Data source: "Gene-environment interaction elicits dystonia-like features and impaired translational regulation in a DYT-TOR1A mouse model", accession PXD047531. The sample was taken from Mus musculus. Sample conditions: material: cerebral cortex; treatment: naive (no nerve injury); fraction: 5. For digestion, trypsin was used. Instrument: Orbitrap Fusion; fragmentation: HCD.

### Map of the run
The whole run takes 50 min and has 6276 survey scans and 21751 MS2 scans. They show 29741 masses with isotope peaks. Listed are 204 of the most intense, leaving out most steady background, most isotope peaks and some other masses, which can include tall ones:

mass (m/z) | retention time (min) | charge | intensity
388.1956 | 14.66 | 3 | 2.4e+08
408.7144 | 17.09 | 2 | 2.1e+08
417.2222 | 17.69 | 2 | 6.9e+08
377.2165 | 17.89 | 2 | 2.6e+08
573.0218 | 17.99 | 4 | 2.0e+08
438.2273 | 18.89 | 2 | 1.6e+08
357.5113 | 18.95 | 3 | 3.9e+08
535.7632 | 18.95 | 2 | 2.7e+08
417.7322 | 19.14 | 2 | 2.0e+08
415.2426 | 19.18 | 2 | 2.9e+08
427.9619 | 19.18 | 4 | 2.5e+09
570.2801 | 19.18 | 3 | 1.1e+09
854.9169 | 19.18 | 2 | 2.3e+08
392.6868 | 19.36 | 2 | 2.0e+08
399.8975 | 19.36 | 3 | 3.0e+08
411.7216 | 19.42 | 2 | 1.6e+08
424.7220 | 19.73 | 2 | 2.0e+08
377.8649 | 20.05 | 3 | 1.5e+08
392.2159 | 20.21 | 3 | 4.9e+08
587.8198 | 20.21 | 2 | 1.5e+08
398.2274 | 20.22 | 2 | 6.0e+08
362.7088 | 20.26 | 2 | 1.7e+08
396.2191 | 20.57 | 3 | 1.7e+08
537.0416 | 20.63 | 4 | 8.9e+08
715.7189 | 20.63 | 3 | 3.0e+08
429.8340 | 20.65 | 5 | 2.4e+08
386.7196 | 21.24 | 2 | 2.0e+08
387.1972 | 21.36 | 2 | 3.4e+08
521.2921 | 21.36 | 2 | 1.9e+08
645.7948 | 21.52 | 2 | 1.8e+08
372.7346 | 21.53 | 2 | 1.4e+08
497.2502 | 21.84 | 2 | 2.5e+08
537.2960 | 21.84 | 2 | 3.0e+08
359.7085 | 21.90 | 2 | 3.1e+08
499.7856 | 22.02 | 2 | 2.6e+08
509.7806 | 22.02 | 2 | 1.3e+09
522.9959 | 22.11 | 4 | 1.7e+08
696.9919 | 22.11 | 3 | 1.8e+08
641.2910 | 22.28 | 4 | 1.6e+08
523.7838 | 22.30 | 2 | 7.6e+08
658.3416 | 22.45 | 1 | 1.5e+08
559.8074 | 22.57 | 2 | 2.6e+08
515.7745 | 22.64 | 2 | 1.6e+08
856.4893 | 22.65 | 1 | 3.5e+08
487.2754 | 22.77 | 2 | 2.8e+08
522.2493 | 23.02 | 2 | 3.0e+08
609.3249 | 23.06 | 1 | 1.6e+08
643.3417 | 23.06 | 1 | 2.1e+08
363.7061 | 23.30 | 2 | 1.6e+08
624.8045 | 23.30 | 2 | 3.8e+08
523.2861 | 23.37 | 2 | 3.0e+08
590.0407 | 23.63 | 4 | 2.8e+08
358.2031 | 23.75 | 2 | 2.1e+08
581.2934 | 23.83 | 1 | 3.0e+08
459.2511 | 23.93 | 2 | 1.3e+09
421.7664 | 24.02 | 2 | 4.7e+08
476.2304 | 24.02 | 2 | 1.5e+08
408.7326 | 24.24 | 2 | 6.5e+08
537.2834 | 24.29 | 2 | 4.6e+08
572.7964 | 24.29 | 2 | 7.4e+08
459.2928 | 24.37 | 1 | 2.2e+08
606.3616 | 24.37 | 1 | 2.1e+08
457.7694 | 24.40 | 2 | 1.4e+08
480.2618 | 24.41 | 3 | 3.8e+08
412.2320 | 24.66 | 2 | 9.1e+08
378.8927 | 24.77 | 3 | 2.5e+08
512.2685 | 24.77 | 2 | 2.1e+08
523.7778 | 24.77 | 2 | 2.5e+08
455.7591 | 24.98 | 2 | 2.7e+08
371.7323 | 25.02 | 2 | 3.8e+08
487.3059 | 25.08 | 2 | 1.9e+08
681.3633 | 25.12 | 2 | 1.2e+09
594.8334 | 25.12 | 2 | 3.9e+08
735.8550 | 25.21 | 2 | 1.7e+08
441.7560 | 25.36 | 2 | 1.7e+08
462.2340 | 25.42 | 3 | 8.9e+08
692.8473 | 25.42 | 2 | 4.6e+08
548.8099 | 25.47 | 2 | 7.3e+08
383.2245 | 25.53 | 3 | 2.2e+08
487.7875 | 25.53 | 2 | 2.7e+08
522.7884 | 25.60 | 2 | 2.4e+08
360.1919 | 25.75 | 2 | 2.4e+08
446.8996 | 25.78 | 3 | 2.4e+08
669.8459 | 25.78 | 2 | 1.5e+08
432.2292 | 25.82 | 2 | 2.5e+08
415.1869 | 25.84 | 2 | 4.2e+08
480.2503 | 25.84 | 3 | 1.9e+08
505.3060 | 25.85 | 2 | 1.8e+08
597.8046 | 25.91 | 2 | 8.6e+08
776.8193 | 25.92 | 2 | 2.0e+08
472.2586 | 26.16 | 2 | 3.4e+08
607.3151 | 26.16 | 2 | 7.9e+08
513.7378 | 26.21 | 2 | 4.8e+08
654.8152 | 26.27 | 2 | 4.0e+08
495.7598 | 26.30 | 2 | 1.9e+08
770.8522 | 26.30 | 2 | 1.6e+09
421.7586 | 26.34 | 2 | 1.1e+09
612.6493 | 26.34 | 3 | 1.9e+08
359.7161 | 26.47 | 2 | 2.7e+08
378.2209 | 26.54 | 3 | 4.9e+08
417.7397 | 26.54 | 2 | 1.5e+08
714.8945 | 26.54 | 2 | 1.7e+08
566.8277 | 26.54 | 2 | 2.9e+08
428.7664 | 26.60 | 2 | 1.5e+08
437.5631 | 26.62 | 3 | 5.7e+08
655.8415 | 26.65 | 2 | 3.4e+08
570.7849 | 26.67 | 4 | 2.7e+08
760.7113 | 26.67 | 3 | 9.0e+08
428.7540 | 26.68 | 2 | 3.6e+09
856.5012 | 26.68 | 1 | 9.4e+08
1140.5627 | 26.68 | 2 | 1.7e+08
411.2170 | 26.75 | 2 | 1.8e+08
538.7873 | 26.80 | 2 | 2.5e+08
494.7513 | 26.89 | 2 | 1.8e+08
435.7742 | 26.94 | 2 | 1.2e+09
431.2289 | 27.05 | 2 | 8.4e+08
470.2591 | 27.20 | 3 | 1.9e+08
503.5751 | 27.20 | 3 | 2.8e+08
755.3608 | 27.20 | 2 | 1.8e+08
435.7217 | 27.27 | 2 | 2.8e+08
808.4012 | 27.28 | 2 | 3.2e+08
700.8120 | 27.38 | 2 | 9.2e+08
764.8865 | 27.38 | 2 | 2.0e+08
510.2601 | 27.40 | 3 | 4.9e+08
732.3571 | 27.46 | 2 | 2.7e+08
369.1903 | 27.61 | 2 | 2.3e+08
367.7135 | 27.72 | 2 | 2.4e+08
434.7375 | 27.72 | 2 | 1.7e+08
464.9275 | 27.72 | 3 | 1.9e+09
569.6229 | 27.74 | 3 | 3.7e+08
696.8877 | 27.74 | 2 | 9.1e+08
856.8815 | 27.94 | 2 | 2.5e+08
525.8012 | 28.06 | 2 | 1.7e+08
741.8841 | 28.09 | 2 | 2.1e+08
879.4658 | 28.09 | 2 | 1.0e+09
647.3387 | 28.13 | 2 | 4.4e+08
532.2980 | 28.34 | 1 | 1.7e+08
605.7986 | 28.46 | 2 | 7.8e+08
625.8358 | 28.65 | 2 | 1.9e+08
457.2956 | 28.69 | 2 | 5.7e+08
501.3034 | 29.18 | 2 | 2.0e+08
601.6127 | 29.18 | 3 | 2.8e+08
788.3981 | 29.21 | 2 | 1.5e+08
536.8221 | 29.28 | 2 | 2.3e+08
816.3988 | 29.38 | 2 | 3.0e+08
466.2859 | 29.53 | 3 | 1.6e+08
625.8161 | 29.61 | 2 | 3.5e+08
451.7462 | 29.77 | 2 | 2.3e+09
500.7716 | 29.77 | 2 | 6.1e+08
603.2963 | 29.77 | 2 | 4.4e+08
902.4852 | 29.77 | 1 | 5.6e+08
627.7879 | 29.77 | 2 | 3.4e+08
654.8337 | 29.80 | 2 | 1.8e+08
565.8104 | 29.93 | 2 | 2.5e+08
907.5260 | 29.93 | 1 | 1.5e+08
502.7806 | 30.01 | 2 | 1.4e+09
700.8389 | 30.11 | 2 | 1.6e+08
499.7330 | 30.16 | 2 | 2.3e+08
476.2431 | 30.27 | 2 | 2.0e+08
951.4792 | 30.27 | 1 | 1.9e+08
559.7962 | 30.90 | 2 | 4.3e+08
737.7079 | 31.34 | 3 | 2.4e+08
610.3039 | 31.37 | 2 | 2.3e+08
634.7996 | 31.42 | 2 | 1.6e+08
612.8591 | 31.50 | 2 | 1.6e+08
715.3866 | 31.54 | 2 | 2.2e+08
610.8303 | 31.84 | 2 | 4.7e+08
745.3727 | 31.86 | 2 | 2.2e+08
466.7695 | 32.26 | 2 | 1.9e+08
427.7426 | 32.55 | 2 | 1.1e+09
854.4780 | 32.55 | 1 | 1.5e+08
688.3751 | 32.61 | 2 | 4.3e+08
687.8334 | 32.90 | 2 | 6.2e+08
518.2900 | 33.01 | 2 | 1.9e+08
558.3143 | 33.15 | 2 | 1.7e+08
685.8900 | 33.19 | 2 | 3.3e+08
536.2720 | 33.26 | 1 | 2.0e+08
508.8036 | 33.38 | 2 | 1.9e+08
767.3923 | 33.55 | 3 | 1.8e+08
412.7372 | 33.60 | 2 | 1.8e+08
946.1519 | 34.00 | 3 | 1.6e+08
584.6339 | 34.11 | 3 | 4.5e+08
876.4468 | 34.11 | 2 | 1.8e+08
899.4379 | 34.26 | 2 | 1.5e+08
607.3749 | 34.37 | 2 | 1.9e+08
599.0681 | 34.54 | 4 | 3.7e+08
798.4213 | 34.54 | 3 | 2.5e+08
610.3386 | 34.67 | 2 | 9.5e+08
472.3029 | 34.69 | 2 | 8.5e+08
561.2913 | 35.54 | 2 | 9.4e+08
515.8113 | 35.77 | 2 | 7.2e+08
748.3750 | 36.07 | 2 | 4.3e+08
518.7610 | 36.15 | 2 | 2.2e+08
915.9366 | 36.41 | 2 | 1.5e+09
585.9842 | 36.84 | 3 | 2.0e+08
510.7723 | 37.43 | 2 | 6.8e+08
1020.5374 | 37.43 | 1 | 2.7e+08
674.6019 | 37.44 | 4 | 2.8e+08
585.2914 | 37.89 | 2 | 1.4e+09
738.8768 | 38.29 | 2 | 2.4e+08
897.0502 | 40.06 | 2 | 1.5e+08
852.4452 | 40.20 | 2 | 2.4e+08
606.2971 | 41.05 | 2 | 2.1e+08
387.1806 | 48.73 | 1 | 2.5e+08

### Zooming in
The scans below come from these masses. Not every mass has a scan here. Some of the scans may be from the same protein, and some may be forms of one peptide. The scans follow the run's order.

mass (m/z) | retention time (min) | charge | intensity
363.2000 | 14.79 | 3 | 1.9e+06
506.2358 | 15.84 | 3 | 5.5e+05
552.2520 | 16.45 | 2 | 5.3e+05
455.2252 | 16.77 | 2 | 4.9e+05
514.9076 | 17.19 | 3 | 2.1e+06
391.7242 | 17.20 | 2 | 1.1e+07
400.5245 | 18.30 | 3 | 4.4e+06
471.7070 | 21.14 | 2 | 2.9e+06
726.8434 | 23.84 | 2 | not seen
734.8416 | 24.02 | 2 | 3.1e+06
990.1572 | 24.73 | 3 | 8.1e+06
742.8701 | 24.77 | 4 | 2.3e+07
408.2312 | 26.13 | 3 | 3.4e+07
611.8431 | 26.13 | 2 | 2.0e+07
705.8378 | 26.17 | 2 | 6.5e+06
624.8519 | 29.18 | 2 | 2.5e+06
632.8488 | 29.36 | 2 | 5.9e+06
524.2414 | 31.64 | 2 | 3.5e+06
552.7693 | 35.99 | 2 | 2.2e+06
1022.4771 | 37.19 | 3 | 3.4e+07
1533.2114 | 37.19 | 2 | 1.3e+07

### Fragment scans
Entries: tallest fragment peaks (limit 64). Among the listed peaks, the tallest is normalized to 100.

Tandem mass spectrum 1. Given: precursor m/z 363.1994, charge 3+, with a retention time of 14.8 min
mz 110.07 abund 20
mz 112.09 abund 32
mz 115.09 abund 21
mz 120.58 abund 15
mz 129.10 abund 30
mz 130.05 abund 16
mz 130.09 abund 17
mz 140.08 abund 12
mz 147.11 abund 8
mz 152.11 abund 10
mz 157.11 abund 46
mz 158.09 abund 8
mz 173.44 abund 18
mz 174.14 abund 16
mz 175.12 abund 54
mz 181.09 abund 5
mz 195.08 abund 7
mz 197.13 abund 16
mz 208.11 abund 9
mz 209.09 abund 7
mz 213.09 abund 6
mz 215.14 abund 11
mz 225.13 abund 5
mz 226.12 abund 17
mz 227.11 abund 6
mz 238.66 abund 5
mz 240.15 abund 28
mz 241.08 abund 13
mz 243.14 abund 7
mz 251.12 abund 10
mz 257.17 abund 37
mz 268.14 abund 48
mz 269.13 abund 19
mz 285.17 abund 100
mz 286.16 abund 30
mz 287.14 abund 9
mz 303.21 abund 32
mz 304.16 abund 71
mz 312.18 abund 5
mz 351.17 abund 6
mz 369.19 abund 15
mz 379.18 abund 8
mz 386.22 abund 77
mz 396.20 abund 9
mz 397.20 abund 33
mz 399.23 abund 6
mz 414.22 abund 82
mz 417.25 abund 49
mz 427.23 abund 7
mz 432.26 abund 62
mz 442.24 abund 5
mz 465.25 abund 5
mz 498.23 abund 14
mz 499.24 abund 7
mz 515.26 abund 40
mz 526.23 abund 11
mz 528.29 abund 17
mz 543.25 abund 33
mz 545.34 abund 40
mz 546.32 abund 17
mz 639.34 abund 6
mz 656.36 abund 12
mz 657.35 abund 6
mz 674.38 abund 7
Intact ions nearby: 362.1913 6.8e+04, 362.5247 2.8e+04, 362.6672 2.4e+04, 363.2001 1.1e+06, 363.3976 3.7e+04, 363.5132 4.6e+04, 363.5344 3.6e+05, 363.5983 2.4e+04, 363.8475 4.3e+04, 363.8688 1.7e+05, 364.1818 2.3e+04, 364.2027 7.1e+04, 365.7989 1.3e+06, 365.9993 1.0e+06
Top hit: RQEELERK
Assignment confidence: almost certain, 98%
Protein: Secretory carrier-associated membrane protein 1 (Scamp1, Q8K021)
Marked peaks: 147.11: y1 | 303.21: y2 | 152.11: y2 2+ | 432.26: y3 | 545.34: y4 | 674.38: y5 | 285.17: b2 | 414.22: b3 | 543.25: b4 | 129.10: y1-H2O | 130.09: y1-NH3 | 268.14: b2-NH3 | 396.20: b3-H2O | 526.23: b4-NH3 | 257.17: a2 | 386.22: a3 | 515.26: a4 | 243.14: internal-EL | 112.09: imm(R-NH3)

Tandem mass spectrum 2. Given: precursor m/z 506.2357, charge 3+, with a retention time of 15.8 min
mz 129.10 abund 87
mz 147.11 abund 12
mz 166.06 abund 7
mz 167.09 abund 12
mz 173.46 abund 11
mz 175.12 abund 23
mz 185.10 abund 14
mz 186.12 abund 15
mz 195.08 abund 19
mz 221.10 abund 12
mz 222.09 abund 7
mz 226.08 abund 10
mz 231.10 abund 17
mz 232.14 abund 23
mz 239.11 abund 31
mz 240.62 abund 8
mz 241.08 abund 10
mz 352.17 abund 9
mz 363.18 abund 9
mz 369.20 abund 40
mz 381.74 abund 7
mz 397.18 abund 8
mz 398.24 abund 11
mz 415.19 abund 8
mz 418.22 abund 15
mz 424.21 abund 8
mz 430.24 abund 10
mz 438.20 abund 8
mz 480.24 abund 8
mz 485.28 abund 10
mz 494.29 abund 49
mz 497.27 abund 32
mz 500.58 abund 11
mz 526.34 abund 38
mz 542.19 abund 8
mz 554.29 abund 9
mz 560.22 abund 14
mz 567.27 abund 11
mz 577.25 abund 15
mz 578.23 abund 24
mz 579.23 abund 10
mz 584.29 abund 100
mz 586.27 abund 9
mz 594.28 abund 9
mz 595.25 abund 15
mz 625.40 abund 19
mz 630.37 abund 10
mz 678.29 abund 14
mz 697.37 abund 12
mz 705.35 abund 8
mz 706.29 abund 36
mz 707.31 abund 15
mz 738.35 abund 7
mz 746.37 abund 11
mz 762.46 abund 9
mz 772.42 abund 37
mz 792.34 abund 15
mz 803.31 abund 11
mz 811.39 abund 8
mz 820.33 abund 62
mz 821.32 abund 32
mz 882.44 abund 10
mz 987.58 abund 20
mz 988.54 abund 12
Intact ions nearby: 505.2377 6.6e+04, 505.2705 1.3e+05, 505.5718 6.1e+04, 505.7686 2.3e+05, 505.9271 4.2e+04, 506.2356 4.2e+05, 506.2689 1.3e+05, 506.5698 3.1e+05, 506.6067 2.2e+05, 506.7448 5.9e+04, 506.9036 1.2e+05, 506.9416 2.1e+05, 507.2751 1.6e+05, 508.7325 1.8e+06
Top hit: EREM[Dioxidation]QNLSQHGR
Assignment confidence: highly likely, 90%
Protein: Secretory carrier-associated membrane protein 1 (Scamp1, Q8K021)
Marked peaks: 175.12: y1 | 232.14: y2 | 369.20: y3 | 185.10: y3 2+ | 497.27: y4 | 584.29: y5 | 697.37: y6 | 415.19: b3 | 578.23: b4 | 706.29: b5 | 820.33: b6 | 352.17: y3-NH3 | 480.24: y4-NH3 | 240.62: y4-NH3 2+ | 567.27: y5-NH3 | 397.18: b3-H2O | 560.22: b4-H2O | 803.31: b6-NH3 | 678.29: a5 | 792.34: a6 | 577.25: internal-REM[Dioxidation]Q

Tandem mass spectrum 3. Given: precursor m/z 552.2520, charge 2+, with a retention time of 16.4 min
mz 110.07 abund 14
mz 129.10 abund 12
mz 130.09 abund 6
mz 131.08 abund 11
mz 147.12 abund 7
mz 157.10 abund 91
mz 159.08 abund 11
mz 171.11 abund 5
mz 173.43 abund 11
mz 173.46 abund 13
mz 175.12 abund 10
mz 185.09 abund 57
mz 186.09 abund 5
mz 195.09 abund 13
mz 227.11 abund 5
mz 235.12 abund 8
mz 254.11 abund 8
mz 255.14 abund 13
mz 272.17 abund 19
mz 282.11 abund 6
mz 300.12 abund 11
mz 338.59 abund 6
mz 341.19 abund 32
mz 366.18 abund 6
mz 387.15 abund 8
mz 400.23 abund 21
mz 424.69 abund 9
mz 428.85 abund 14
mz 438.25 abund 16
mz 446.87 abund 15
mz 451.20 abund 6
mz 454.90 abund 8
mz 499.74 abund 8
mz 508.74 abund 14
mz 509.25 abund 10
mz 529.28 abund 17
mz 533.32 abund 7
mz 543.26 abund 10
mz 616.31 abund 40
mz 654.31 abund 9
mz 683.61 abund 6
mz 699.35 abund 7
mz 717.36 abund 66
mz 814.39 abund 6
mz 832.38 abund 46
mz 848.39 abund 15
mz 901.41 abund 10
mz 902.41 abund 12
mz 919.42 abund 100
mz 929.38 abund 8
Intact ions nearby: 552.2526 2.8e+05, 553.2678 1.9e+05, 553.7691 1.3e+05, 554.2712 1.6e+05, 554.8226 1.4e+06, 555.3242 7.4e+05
Top hit: SPSDTSEQPR
Assignment confidence: almost certain, 99%
Protein: Phosphatidylinositol 4-phosphate 5-kinase type-1 gamma (Pip5k1c, O70161)
Marked peaks: 175.12: y1 | 272.17: y2 | 400.23: y3 | 529.28: y4 | 616.31: y5 | 717.36: y6 | 832.38: y7 | 919.42: y8 | 508.74: y9 2+ | 185.09: b2 | 387.15: b4 | 929.38: b9 | 255.14: y2-NH3 | 699.35: y6-H2O | 901.41: y8-H2O | 451.20: y8-H2O 2+ | 499.74: y9-H2O 2+ | 254.11: b3-H2O | 157.10: a2 | 543.26: prec-H2O 2+ | 282.11: internal-PSD-H2O | 300.12: internal-PSD

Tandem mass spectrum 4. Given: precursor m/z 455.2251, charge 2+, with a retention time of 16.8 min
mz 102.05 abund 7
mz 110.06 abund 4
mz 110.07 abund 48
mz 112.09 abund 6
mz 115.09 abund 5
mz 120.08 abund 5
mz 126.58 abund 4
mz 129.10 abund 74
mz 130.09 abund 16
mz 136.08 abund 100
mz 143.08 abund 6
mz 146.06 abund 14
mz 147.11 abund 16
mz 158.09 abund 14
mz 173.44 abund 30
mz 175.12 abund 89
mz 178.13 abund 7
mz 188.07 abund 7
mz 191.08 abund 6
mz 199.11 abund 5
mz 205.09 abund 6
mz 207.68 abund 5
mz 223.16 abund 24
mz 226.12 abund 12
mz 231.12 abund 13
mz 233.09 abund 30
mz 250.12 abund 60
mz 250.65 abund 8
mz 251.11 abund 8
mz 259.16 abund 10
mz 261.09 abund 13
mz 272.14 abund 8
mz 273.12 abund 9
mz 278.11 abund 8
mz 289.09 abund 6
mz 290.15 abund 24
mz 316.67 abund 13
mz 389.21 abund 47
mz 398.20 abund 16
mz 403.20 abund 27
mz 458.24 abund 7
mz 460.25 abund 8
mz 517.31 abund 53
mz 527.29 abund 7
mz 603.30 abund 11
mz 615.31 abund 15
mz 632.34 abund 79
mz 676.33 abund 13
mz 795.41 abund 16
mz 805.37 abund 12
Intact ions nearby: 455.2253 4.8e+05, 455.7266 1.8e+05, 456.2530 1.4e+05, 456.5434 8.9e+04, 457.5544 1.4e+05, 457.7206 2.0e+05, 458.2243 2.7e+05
Top hit: NYDKVDR
Assignment confidence: almost certain, 99%
Protein: Polyglutamine-binding protein 1 (Pqbp1, Q91VJ5)
Marked peaks: 175.12: y1 | 290.15: y2 | 389.21: y3 | 517.31: y4 | 259.16: y4 2+ | 632.34: y5 | 316.67: y5 2+ | 795.41: y6 | 398.20: y6 2+ | 278.11: b2 | 158.09: y1-NH3 | 272.14: y2-H2O | 273.12: y2-NH3 | 250.65: y4-NH3 2+ | 615.31: y5-NH3 | 261.09: b2-NH3 | 250.12: a2 | 112.09: imm(R-NH3) | 136.08: imm(Y)

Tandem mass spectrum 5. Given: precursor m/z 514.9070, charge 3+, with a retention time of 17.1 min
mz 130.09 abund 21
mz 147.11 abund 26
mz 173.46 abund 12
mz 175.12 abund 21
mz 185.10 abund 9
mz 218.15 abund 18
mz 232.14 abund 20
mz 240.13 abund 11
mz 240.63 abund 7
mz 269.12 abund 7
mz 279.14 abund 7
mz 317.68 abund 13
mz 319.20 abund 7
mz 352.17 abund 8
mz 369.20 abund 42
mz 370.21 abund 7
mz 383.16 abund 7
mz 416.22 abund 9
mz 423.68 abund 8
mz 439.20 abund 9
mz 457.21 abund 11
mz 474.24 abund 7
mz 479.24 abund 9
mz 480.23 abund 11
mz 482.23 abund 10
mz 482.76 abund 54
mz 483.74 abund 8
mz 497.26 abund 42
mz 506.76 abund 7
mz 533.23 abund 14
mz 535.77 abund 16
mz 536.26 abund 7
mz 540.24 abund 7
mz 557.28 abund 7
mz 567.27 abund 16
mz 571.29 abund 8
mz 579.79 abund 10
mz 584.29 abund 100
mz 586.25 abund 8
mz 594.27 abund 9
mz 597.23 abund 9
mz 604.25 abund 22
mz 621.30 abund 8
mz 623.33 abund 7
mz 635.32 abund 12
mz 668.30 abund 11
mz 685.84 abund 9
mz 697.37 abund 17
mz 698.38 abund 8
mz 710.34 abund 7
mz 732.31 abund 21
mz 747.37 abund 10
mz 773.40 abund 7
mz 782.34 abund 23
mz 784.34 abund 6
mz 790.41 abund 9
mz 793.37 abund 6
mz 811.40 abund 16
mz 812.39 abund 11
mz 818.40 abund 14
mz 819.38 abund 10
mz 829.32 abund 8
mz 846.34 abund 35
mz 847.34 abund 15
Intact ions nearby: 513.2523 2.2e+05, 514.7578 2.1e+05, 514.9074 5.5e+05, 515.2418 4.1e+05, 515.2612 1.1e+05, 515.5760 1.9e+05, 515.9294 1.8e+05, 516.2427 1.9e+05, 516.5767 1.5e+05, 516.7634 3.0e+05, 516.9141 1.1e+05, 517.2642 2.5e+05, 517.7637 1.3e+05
Against scan 2, the neutral mass is about 26.01 Da heavier. Shared peaks include scan 2's y1, y2, y3, y3 2+, y4, y5 and y6. Shifted by that mass: that scan's b4 to 604.25, b5 to 732.31, b6 to 846.34.
Top hit: [Acetyl]-EREM[Oxidation]QNLSQHGR
Assignment confidence: more likely than not, 80%
Protein: Secretory carrier-associated membrane protein 1 (Scamp1, Q8K021), if the peptide is right
Marked peaks: 175.12: y1 | 232.14: y2 | 369.20: y3 | 185.10: y3 2+ | 497.26: y4 | 584.29: y5 | 697.37: y6 | 604.25: b4 | 732.31: b5 | 846.34: b6 | 423.68: b6 2+ | 352.17: y3-NH3 | 480.23: y4-NH3 | 567.27: y5-NH3 | 439.20: b3-H2O | 668.30: b5-CH4SO | 782.34: b6-CH4SO | 829.32: b6-NH3

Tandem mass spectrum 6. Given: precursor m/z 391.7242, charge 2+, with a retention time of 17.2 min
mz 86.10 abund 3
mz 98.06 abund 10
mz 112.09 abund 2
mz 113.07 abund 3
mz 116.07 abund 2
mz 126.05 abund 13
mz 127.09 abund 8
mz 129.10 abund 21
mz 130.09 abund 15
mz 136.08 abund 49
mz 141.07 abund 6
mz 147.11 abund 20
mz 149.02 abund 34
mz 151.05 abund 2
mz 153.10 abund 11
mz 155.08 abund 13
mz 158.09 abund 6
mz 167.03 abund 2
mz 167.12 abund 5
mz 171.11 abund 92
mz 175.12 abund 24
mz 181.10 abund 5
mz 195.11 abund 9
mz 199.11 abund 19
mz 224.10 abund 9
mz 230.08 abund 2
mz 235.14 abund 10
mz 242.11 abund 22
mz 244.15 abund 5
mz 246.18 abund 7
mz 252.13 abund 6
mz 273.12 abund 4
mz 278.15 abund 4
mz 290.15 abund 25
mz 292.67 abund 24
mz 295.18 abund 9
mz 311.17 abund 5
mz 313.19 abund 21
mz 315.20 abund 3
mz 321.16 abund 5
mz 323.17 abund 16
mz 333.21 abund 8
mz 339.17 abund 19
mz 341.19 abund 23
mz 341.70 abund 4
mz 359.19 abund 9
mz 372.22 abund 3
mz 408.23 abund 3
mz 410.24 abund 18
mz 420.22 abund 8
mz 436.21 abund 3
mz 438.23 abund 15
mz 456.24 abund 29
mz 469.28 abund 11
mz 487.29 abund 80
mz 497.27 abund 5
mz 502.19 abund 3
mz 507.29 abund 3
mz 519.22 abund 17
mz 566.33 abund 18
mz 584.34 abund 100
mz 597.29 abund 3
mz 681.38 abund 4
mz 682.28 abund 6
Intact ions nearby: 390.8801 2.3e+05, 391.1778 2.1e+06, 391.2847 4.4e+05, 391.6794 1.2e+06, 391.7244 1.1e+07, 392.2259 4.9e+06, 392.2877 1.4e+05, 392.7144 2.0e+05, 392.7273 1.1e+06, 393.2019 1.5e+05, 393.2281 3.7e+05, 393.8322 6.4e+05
Top hit: TPPPGSVK
Assignment confidence: almost certain, 98%
Protein: Secretory carrier-associated membrane protein 1 (Scamp1, Q8K021)
Marked peaks: 147.11: y1 | 246.18: y2 | 333.21: y3 | 487.29: y5 | 244.15: y5 2+ | 584.34: y6 | 292.67: y6 2+ | 681.38: y7 | 199.11: b2 | 129.10: y1-H2O | 130.09: y1-NH3 | 315.20: y3-H2O | 372.22: y4-H2O | 469.28: y5-H2O | 235.14: y5-H2O 2+ | 566.33: y6-H2O | 181.10: b2-H2O | 278.15: b3-H2O | 171.11: a2 | 127.09: internal-PG-CO | 155.08: internal-PG | 167.12: internal-PP-CO | 195.11: internal-PP | 224.10: internal-PGS-H2O | 242.11: internal-PGS | 252.13: internal-PPG | 339.17: internal-PPGS | 438.23: internal-PPGSV

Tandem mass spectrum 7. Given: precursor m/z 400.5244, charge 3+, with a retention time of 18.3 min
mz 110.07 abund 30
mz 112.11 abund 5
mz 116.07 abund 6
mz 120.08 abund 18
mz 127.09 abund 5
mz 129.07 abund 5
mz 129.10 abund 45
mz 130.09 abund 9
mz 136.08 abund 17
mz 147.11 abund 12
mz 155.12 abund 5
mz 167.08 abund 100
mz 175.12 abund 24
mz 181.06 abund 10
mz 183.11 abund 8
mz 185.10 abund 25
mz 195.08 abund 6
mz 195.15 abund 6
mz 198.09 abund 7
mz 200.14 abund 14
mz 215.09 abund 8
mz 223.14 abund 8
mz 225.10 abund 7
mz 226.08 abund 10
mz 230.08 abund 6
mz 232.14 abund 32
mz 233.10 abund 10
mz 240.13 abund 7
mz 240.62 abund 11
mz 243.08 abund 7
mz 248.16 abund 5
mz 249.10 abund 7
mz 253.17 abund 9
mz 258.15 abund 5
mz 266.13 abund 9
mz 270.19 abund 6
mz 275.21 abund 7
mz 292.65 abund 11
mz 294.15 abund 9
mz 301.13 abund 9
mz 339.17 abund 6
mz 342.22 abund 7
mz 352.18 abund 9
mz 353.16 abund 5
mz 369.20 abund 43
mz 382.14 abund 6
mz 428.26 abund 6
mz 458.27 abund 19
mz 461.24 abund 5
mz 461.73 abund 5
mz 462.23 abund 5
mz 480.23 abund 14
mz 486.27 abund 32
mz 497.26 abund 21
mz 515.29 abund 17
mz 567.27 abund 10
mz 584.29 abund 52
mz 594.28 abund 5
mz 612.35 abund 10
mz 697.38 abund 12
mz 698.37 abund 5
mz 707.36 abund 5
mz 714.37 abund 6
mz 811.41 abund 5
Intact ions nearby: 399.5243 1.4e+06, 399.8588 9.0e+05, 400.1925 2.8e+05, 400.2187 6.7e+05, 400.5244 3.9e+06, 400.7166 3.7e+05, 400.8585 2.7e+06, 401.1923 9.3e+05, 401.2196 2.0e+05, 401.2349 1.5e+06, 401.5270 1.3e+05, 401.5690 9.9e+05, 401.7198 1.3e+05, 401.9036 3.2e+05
Relative to scan 2, this peptide measures about 317.13 Da lighter. Shared peaks include that scan's y1, y2, y3, y4, y5 and y6.
Top hit: EMQNLSQHGR
Assignment confidence: almost certain, 99%
Protein: Secretory carrier-associated membrane protein 1 (Scamp1, Q8K021)
Marked peaks: 175.12: y1 | 232.14: y2 | 369.20: y3 | 497.26: y4 | 584.29: y5 | 292.65: y5 2+ | 697.38: y6 | 811.41: y7 | 352.18: y3-NH3 | 480.23: y4-NH3 | 240.62: y4-NH3 2+ | 567.27: y5-NH3 | 461.24: y8-H2O 2+ | 243.08: b2-H2O | 233.10: a2 | 110.07: imm(H)

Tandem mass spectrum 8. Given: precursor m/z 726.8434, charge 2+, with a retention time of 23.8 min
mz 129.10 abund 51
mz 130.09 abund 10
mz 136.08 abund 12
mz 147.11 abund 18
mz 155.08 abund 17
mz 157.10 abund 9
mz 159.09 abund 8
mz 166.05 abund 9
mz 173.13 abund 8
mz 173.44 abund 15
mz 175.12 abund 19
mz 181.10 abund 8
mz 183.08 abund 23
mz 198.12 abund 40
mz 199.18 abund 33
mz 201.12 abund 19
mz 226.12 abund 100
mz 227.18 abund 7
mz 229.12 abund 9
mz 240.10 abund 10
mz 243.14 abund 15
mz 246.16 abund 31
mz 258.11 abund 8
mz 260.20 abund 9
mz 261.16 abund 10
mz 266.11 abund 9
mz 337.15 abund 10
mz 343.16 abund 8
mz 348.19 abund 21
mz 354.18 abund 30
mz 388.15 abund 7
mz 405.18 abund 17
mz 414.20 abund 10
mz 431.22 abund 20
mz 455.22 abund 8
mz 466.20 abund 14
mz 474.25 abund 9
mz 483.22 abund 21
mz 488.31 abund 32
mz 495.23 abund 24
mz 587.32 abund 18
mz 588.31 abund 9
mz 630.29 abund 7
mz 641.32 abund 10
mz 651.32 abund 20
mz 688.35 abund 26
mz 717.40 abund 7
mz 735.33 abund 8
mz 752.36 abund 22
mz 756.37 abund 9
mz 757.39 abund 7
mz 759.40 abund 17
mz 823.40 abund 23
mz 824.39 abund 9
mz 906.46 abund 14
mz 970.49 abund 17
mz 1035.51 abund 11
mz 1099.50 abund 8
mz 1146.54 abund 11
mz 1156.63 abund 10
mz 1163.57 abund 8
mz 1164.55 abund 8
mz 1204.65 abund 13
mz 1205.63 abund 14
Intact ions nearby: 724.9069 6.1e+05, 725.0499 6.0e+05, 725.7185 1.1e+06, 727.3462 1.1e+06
Top hit: [Delta:H(2)C(2)]-AQQEFATGVM[Oxidation]SNK
Assignment confidence: highly likely, 90%
Protein: Secretory carrier-associated membrane protein 1 (Scamp1, Q8K021)
Marked peaks: 147.11: y1 | 261.16: y2 | 348.19: y3 | 495.23: y4 | 651.32: y6 | 752.36: y7 | 823.40: y8 | 1099.50: y10 | 226.12: b2 | 354.18: b3 | 483.22: b4 | 630.29: b5 | 129.10: y1-H2O | 130.09: y1-NH3 | 243.14: y2-H2O | 431.22: y4-CH4SO | 587.32: y6-CH4SO | 735.33: y7-NH3 | 759.40: y8-CH4SO | 1035.51: y10-CH4SO | 1163.57: y11-CH4SO | 337.15: b3-NH3 | 466.20: b4-NH3 | 198.12: a2 | 405.18: internal-TGVM[Oxidation]

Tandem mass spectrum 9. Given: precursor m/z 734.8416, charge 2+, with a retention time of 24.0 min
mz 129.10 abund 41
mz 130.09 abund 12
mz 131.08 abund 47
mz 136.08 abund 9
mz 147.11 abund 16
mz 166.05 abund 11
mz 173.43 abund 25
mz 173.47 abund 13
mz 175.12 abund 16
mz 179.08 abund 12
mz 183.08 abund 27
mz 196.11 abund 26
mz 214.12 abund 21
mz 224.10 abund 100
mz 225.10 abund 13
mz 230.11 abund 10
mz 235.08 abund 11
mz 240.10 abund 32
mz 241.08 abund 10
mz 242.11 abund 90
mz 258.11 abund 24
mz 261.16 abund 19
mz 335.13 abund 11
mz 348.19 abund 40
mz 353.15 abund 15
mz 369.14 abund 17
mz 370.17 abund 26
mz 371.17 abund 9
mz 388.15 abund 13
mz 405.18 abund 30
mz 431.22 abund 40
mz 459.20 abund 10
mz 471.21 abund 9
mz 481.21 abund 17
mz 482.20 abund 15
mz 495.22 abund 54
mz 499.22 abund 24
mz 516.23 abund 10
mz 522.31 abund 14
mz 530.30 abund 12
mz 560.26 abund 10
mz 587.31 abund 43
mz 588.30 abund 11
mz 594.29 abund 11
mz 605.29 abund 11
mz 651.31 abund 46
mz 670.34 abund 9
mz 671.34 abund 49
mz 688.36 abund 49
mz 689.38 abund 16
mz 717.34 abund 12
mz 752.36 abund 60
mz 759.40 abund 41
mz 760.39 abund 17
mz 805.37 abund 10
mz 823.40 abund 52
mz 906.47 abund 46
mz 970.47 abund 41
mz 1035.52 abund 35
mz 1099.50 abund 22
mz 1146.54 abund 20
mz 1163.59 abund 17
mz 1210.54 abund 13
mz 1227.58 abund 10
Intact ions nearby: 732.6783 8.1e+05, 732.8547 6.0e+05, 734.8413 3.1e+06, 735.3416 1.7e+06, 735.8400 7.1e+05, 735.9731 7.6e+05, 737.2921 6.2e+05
Relative to scan 8, the neutral mass is about 16.00 Da heavier. The peaks in common include that scan's y1, y2, y3, y4, y6, y7, y8 and y10. Shifted by that mass: that scan's b2 to 242.11, b3 to 370.17, b4 to 499.22.
Top hit: [Acetyl]-AQQEFATGVM[Oxidation]SNK
Assignment confidence: more likely than not, 75%
Protein: Secretory carrier-associated membrane protein 1 (Scamp1, Q8K021), if the peptide is right
Marked peaks: 147.11: y1 | 261.16: y2 | 348.19: y3 | 495.22: y4 | 594.29: y5 | 651.31: y6 | 752.36: y7 | 823.40: y8 | 970.47: y9 | 1099.50: y10 | 242.11: b2 | 370.17: b3 | 499.22: b4 | 129.10: y1-H2O | 130.09: y1-NH3 | 431.22: y4-CH4SO | 587.31: y6-CH4SO | 688.36: y7-CH4SO | 759.40: y8-CH4SO | 906.47: y9-CH4SO | 1035.52: y10-CH4SO | 1210.54: y11-NH3 | 224.10: b2-H2O | 481.21: b4-H2O | 214.12: a2 | 230.11: internal-ATG | 235.08: internal-M[Oxidation]S | 240.10: internal-QE-H2O | 258.11: internal-QE | 405.18: internal-QEF

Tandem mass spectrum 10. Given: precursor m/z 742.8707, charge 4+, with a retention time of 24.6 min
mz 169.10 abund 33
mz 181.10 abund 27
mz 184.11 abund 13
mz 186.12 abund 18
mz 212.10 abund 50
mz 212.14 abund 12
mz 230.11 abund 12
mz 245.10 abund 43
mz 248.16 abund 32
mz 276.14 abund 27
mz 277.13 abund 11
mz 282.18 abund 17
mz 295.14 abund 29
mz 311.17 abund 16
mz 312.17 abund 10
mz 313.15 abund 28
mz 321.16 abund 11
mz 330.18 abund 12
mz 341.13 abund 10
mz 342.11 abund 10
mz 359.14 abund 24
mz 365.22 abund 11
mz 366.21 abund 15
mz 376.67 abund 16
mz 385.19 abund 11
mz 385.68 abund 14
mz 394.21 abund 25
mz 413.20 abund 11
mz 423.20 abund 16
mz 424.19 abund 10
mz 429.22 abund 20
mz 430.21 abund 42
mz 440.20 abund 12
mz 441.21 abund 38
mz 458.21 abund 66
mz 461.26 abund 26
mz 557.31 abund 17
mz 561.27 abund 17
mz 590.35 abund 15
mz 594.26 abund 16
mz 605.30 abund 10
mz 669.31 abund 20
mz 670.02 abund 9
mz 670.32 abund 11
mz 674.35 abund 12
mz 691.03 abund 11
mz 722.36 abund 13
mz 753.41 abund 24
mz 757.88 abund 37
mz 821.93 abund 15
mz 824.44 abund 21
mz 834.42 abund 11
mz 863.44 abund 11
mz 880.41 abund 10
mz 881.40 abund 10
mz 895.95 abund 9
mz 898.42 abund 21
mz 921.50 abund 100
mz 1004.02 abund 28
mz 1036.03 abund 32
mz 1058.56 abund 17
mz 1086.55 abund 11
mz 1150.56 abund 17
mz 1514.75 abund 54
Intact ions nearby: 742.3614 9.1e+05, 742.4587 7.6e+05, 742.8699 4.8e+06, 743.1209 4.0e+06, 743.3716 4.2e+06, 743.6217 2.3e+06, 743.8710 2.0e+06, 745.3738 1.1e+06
Top hit: M[Oxidation]PNVPNTQPAIM[Oxidation]KPTEEHPAYTQITK
Assignment confidence: almost certain, 99%
Protein: Secretory carrier-associated membrane protein 1 (Scamp1, Q8K021)
Marked peaks: 248.16: y2 | 590.35: y5 | 753.41: y6 | 824.44: y7 | 921.50: y8 | 461.26: y8 2+ | 1058.56: y9 | 1514.75: y13 | 757.88: y13 2+ | 821.93: y14 2+ | 1036.03: y18 2+ | 691.03: y18 3+ | 245.10: b2 | 359.14: b3 | 458.21: b4 | 669.31: b6 | 898.42: b8 | 181.10: b2-CH4SO | 295.14: b3-CH4SO | 341.13: b3-H2O | 342.11: b3-NH3 | 394.21: b4-CH4SO | 440.20: b4-H2O | 605.30: b6-CH4SO | 881.40: b8-NH3 | 430.21: a4 | 169.10: internal-PA | 184.11: internal-PN-CO | 212.10: internal-PN | 230.11: internal-TQ | 276.14: internal-M[Oxidation]K | 282.18: internal-PAI | 311.17: internal-PNV | 313.15: internal-PNT | 429.22: internal-PAIM[Oxidation] | 441.21: internal-PNTQ | 557.31: internal-PAIM[Oxidation]K | 561.27: internal-PAYTQ | 674.35: internal-PAYTQI

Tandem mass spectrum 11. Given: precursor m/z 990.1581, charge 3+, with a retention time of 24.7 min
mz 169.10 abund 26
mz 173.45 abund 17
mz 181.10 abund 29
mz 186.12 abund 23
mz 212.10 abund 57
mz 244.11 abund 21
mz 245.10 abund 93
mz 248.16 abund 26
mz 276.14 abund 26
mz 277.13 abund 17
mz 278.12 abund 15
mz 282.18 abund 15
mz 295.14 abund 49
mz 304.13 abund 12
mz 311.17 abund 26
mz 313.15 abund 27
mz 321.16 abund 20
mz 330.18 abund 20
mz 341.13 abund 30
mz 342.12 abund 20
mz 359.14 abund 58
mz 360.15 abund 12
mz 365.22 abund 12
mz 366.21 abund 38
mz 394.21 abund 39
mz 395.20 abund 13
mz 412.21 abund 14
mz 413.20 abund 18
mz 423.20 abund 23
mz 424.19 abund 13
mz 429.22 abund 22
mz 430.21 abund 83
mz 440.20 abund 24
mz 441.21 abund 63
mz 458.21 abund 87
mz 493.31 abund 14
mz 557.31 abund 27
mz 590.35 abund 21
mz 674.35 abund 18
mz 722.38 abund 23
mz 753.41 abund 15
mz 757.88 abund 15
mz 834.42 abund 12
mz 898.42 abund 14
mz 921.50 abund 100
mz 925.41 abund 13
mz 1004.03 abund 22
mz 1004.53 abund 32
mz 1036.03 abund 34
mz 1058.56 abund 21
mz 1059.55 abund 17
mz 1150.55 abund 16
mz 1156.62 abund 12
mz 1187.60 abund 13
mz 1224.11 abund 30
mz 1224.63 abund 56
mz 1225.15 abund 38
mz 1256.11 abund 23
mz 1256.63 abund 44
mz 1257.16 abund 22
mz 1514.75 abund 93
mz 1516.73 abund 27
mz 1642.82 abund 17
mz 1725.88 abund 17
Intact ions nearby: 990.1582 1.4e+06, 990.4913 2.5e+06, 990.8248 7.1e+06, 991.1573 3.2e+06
The same neutral mass as scan 10, at another charge and at about the same time. The peaks in common include that scan's y2, y5, y6, y8, y9, y13, y13 2+ and y18 2+.
Top hit: M[Oxidation]PNVPNTQPAIM[Oxidation]KPTEEHPAYTQITK
Assignment confidence: highly likely, 90%
Protein: Secretory carrier-associated membrane protein 1 (Scamp1, Q8K021)
Marked peaks: 248.16: y2 | 590.35: y5 | 753.41: y6 | 921.50: y8 | 1058.56: y9 | 1187.60: y10 | 1514.75: y13 | 757.88: y13 2+ | 1642.82: y14 | 1036.03: y18 2+ | 245.10: b2 | 359.14: b3 | 458.21: b4 | 898.42: b8 | 1725.88: y15-CH4SO | 1004.03: y18-CH4SO 2+ | 181.10: b2-CH4SO | 295.14: b3-CH4SO | 341.13: b3-H2O | 342.12: b3-NH3 | 394.21: b4-CH4SO | 440.20: b4-H2O | 430.21: a4 | 282.18: internal-PAI | 311.17: internal-PNV | 313.15: internal-PNT | 429.22: internal-PAIM[Oxidation] | 441.21: internal-PNTQ | 557.31: internal-PAIM[Oxidation]K | 674.35: internal-PAYTQI | 1004.53: y18-CH4SO 2+ 13C

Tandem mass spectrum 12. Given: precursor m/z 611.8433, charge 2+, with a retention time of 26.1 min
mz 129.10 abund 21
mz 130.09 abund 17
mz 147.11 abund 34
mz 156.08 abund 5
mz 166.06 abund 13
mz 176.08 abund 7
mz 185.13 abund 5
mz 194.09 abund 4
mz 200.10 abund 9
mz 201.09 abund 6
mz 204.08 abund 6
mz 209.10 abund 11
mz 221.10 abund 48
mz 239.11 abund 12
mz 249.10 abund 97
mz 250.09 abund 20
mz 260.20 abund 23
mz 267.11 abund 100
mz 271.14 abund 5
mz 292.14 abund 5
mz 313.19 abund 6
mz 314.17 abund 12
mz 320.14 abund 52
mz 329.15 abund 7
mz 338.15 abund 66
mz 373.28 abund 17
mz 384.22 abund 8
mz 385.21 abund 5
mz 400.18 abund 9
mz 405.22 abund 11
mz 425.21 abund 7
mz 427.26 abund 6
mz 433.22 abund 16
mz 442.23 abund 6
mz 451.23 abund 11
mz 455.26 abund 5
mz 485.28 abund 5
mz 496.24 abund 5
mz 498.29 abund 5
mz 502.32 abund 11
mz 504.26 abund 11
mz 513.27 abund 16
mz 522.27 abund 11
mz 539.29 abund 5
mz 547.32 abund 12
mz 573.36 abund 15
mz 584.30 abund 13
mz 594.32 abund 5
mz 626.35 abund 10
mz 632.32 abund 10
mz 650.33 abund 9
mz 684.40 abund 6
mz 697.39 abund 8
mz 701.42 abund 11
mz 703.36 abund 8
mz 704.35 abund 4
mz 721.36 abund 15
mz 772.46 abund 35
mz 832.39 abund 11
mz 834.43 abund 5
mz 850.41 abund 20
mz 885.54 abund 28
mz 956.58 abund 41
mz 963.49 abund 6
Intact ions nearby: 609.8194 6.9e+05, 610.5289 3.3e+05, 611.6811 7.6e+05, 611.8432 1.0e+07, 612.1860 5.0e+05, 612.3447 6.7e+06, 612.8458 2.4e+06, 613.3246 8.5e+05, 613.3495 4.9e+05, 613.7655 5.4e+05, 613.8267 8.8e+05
Top hit: EHALAQAELLK
Assignment confidence: almost certain, 99%
Protein: Secretory carrier-associated membrane protein 1 (Scamp1, Q8K021)
Marked peaks: 147.11: y1 | 260.20: y2 | 373.28: y3 | 502.32: y4 | 573.36: y5 | 701.42: y6 | 772.46: y7 | 885.54: y8 | 956.58: y9 | 547.32: y10 2+ | 267.11: b2 | 338.15: b3 | 451.23: b4 | 522.27: b5 | 650.33: b6 | 721.36: b7 | 850.41: b8 | 963.49: b9 | 129.10: y1-H2O | 130.09: y1-NH3 | 684.40: y6-NH3 | 249.10: b2-H2O | 320.14: b3-H2O | 433.22: b4-H2O | 504.26: b5-H2O | 632.32: b6-H2O | 703.36: b7-H2O | 832.39: b8-H2O | 239.11: a2 | 185.13: internal-AL | 200.10: internal-AQ | 201.09: internal-AE | 209.10: internal-HA | 271.14: internal-AQA | 313.19: internal-LAQ | 314.17: internal-AEL | 329.15: internal-QAE | 384.22: internal-ALAQ | 400.18: internal-AQAE | 427.26: internal-AELL | 442.23: internal-QAEL

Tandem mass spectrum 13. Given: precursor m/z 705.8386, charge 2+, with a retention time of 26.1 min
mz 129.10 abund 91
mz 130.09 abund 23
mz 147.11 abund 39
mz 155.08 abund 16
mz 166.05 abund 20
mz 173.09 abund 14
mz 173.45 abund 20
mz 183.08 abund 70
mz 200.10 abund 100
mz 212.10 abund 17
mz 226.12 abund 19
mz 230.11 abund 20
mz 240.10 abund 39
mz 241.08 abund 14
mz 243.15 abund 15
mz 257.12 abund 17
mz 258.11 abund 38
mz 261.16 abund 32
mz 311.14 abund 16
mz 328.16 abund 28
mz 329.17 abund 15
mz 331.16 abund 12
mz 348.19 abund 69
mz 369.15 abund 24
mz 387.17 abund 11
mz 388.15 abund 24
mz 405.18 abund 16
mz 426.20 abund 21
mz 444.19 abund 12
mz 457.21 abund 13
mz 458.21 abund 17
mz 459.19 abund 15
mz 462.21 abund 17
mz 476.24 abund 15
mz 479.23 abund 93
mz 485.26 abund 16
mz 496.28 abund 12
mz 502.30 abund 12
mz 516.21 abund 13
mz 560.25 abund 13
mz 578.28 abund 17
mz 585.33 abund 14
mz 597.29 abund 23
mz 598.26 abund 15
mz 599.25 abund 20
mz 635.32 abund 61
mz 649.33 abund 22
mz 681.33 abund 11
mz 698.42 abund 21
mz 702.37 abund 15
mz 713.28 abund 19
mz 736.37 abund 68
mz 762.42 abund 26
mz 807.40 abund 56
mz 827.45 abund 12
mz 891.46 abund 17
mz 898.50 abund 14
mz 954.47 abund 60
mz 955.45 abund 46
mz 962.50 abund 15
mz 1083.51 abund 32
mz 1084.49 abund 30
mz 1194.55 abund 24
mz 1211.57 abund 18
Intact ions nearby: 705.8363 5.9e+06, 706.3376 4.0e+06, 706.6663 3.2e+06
Relative to scan 8, the neutral mass is about 42.01 Da lighter. The peaks in common include that scan's y1, y2 and y3.
Top hit: AQQEFATGVMSNK
Assignment confidence: almost certain, 99%
Protein: Secretory carrier-associated membrane protein 1 (Scamp1, Q8K021)
Marked peaks: 147.11: y1 | 261.16: y2 | 348.19: y3 | 479.23: y4 | 635.32: y6 | 736.37: y7 | 807.40: y8 | 954.47: y9 | 1083.51: y10 | 1211.57: y11 | 200.10: b2 | 328.16: b3 | 457.21: b4 | 129.10: y1-H2O | 130.09: y1-NH3 | 243.15: y2-H2O | 331.16: y3-NH3 | 462.21: y4-NH3 | 1194.55: y11-NH3 | 597.29: y11-H2O 2+ | 183.08: b2-NH3 | 311.14: b3-NH3 | 155.08: internal-AT-H2O | 173.09: internal-AT | 212.10: internal-ATG-H2O | 230.11: internal-ATG | 240.10: internal-QE-H2O | 257.12: internal-QQ | 258.11: internal-QE | 387.17: internal-QEF-H2O | 405.18: internal-QEF

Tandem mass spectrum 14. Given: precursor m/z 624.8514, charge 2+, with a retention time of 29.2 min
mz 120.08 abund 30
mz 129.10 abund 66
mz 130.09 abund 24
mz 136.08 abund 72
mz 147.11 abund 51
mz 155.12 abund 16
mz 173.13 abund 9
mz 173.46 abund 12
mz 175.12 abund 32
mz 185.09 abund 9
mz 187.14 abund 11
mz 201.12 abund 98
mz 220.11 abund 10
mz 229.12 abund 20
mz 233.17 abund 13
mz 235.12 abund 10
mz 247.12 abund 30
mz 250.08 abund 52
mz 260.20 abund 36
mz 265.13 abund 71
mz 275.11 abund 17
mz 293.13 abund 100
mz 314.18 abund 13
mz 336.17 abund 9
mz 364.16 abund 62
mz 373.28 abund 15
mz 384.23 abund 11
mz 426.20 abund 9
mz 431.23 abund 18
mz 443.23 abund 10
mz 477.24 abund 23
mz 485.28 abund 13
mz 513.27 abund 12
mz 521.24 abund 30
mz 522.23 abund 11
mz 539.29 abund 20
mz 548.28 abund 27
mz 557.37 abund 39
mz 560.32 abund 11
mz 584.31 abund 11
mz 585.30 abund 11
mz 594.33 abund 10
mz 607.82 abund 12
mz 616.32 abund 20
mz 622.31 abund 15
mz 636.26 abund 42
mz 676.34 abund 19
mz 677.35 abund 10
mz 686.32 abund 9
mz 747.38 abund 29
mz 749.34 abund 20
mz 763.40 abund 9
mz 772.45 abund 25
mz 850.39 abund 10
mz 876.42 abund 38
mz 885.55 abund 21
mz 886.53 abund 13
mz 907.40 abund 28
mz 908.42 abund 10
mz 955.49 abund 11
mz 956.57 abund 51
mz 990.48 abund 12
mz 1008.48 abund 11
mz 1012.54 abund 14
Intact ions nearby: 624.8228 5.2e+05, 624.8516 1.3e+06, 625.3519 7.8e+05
Against scan 12, this peptide measures about 26.02 Da heavier. Shared peaks include scan 12's y1, y2, y3, y7, y8 and y9. Shifted by that mass: that scan's b2 to 293.13, b3 to 364.16, b4 to 477.24, b5 to 548.28, b6 to 676.34.
Top hit: [Delta:H(2)C(2)]-EHALAQAELLK
Assignment confidence: more likely than not, 80%
Protein: Secretory carrier-associated membrane protein 1 (Scamp1, Q8K021), if the peptide is right
Marked peaks: 147.11: y1 | 260.20: y2 | 373.28: y3 | 772.45: y7 | 885.55: y8 | 956.57: y9 | 293.13: b2 | 364.16: b3 | 477.24: b4 | 548.28: b5 | 676.34: b6 | 747.38: b7 | 876.42: b8 | 129.10: y1-H2O | 130.09: y1-NH3 | 275.11: b2-H2O | 265.13: a2 | 336.17: a3

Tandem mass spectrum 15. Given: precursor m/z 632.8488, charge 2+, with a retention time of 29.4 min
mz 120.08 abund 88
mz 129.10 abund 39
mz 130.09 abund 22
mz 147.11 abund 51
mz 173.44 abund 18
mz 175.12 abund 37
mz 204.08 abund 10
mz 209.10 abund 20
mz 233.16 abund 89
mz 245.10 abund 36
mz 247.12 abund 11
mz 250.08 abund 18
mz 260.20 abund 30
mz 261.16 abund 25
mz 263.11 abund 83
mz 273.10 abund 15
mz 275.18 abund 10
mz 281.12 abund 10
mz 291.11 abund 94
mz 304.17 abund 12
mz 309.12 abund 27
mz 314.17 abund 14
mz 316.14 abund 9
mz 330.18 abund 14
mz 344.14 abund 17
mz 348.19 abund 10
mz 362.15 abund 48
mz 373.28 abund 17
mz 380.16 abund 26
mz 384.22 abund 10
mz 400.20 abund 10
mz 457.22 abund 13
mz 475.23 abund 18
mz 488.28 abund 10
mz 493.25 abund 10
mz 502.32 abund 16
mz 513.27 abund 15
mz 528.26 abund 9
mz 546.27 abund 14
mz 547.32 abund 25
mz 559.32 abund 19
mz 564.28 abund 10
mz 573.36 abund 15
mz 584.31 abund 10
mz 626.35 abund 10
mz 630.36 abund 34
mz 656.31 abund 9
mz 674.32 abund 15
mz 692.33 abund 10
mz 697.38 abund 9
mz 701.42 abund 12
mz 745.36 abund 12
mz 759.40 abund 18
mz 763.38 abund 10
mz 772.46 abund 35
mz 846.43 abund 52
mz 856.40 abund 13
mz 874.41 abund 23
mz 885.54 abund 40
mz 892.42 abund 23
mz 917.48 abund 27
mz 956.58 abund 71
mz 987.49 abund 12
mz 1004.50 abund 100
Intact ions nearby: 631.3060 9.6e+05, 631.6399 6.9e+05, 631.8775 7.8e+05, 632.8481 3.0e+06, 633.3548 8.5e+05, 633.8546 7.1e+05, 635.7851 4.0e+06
Against scan 12, the neutral mass is about 42.01 Da heavier. Shared peaks include scan 12's y3, y4, y5, y6, y7, y8, y9 and y10 2+. Moved by the same mass: scan 12's b2 to 309.12, b3 to 380.16, b4 to 493.25, b5 to 564.28, b6 to 692.33.
Top hit: [Acetyl]-EHALAQAELLK
Assignment confidence: more likely than not, 80%
Protein: Secretory carrier-associated membrane protein 1 (Scamp1, Q8K021), if the peptide is right
Marked peaks: 147.11: y1 | 260.20: y2 | 373.28: y3 | 502.32: y4 | 573.36: y5 | 701.42: y6 | 772.46: y7 | 885.54: y8 | 956.58: y9 | 547.32: y10 2+ | 309.12: b2 | 380.16: b3 | 493.25: b4 | 564.28: b5 | 692.33: b6 | 763.38: b7 | 892.42: b8 | 129.10: y1-H2O | 130.09: y1-NH3 | 291.11: b2-H2O | 362.15: b3-H2O | 475.23: b4-H2O | 546.27: b5-H2O | 674.32: b6-H2O | 745.36: b7-H2O | 874.41: b8-H2O | 987.49: b9-H2O | 281.12: a2 | 209.10: internal-HA | 314.17: internal-AEL | 384.22: internal-ALAQ

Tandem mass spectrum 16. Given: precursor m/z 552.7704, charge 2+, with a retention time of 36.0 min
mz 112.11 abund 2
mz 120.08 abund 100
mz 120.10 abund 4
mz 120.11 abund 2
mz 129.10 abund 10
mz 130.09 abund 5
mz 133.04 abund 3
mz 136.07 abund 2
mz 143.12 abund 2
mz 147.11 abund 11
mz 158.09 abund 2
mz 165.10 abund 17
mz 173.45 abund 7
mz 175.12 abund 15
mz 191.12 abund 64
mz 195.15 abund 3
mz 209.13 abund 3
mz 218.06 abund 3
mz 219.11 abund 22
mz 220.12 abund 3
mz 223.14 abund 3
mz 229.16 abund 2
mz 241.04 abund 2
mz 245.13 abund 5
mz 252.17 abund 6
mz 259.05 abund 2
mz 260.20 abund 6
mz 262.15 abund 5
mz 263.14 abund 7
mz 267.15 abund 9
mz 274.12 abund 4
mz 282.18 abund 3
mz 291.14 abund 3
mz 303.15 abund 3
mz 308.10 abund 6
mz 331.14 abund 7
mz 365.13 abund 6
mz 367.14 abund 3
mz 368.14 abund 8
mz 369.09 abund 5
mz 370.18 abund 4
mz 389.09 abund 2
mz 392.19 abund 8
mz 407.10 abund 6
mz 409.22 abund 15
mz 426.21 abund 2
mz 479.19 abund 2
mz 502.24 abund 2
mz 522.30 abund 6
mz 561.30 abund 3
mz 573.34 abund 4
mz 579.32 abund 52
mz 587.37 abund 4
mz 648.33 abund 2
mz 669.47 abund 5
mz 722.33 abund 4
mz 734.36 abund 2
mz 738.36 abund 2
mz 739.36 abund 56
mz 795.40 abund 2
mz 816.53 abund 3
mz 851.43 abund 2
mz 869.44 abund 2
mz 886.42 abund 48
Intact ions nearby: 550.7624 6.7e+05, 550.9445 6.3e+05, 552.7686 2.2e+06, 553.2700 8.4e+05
Top hit: AFFC[Carbamidomethyl]GIFSR
Assignment confidence: almost certain, 99%
Protein: 3-keto-steroid reductase/17-beta-hydroxysteroid dehydrogenase 7 (Hsd17b7, O88736)
Marked peaks: 175.12: y1 | 262.15: y2 | 409.22: y3 | 522.30: y4 | 579.32: y5 | 739.36: y6 | 370.18: y6 2+ | 886.42: y7 | 219.11: b2 | 158.09: y1-NH3 | 245.13: y2-NH3 | 392.19: y3-NH3 | 722.33: y6-NH3 | 191.12: a2 | 218.06: internal-C[Carbamidomethyl]G | 308.10: internal-FC[Carbamidomethyl] | 331.14: internal-C[Carbamidomethyl]GI | 365.13: internal-FC[Carbamidomethyl]G | 120.08: imm(F) | 133.04: imm(C(cam))

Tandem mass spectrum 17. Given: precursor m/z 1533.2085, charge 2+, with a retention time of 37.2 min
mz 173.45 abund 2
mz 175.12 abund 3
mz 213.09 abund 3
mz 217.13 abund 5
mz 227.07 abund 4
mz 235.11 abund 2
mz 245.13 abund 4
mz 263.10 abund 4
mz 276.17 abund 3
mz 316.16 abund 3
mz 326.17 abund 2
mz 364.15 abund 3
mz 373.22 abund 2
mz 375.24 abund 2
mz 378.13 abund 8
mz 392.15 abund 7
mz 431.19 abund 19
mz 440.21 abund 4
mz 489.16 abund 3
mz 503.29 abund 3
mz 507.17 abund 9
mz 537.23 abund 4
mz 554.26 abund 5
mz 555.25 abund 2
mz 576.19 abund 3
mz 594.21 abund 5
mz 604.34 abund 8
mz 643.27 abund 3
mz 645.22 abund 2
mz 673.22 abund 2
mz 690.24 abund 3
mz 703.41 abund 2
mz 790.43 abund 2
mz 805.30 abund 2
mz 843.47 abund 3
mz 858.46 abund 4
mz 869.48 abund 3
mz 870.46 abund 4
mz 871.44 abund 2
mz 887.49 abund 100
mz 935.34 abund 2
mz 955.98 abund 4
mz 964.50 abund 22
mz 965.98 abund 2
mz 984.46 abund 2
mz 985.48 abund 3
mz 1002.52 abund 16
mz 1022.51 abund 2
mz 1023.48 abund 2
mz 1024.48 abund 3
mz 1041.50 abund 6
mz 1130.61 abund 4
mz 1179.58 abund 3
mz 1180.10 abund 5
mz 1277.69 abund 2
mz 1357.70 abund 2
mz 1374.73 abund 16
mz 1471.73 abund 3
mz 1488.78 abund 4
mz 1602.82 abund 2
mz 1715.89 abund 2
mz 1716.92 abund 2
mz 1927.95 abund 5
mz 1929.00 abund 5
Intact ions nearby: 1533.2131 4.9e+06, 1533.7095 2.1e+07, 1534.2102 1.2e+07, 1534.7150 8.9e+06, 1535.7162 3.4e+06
Top hit: [Acetyl]-SDFDSNPFADPDLNNPFKDPSVTQVTR
Assignment confidence: almost certain, 99%
Protein: Secretory carrier-associated membrane protein 1 (Scamp1, Q8K021)
Marked peaks: 175.12: y1 | 276.17: y2 | 375.24: y3 | 503.29: y4 | 604.34: y5 | 703.41: y6 | 790.43: y7 | 887.49: y8 | 1002.52: y9 | 1130.61: y10 | 1277.69: y11 | 1374.73: y12 | 1488.78: y13 | 1602.82: y14 | 858.46: y15 2+ | 964.50: y17 2+ | 392.15: b3 | 507.17: b4 | 594.21: b5 | 805.30: b7 | 869.48: y8-H2O | 1357.70: y12-NH3 | 955.98: y17-NH3 2+ | 227.07: b2-H2O | 489.16: b4-H2O | 576.19: b5-H2O | 690.24: b6-H2O | 935.34: b8-NH3 | 364.15: a3 | 213.09: internal-DP | 217.13: internal-PF-CO | 235.11: internal-DF-CO | 245.13: internal-PF | 263.10: internal-DF | 316.16: internal-PFA | 326.17: internal-PDL | 373.22: internal-PFK | 378.13: internal-DFD | 431.19: internal-PFAD | 440.21: internal-PDLN | 554.26: internal-PDLNN | 643.27: internal-PFADPD

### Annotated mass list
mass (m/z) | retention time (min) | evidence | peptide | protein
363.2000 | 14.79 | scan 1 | RQEELERK | Scamp1
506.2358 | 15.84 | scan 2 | EREM[Dioxidation]QNLSQHGR | Scamp1
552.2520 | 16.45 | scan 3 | SPSDTSEQPR | Pip5k1c
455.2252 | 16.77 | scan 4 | NYDKVDR | Pqbp1
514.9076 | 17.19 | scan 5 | [Acetyl]-EREM[Oxidation]QNLSQHGR (uncertain) | Scamp1, if the peptide is right
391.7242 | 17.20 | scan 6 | TPPPGSVK | Scamp1
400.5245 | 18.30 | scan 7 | EMQNLSQHGR | Scamp1
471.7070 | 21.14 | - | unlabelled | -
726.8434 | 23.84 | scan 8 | [Delta:H(2)C(2)]-AQQEFATGVM[Oxidation]SNK | Scamp1
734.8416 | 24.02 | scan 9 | [Acetyl]-AQQEFATGVM[Oxidation]SNK (uncertain) | Scamp1, if the peptide is right
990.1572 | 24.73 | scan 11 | M[Oxidation]PNVPNTQPAIM[Oxidation]KPTEEHPAYTQITK | Scamp1
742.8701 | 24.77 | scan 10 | M[Oxidation]PNVPNTQPAIM[Oxidation]KPTEEHPAYTQITK | Scamp1
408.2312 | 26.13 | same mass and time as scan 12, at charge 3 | EHALAQAELLK | Scamp1
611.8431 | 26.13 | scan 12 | EHALAQAELLK | Scamp1
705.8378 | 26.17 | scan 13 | AQQEFATGVMSNK | Scamp1
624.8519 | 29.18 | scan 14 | [Delta:H(2)C(2)]-EHALAQAELLK (uncertain) | Scamp1, if the peptide is right
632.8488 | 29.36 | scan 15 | [Acetyl]-EHALAQAELLK (uncertain) | Scamp1, if the peptide is right
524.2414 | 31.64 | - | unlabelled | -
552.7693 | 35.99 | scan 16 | AFFC[Carbamidomethyl]GIFSR | Hsd17b7
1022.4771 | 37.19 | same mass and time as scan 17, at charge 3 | [Acetyl]-SDFDSNPFADPDLNNPFKDPSVTQVTR | Scamp1
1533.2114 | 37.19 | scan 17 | [Acetyl]-SDFDSNPFADPDLNNPFKDPSVTQVTR | Scamp1

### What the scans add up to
- Scans 1, 2, 6, 7, 8, 10, 11, 12, 13 and 17: 8 peptides of Secretory carrier-associated membrane protein 1 (Scamp1, Q8K021). These scans cover residues 2-28, 45-97, 105-116 and 299-311 of its 338 residues. Scans 5, 9, 14 and 15 may belong here too.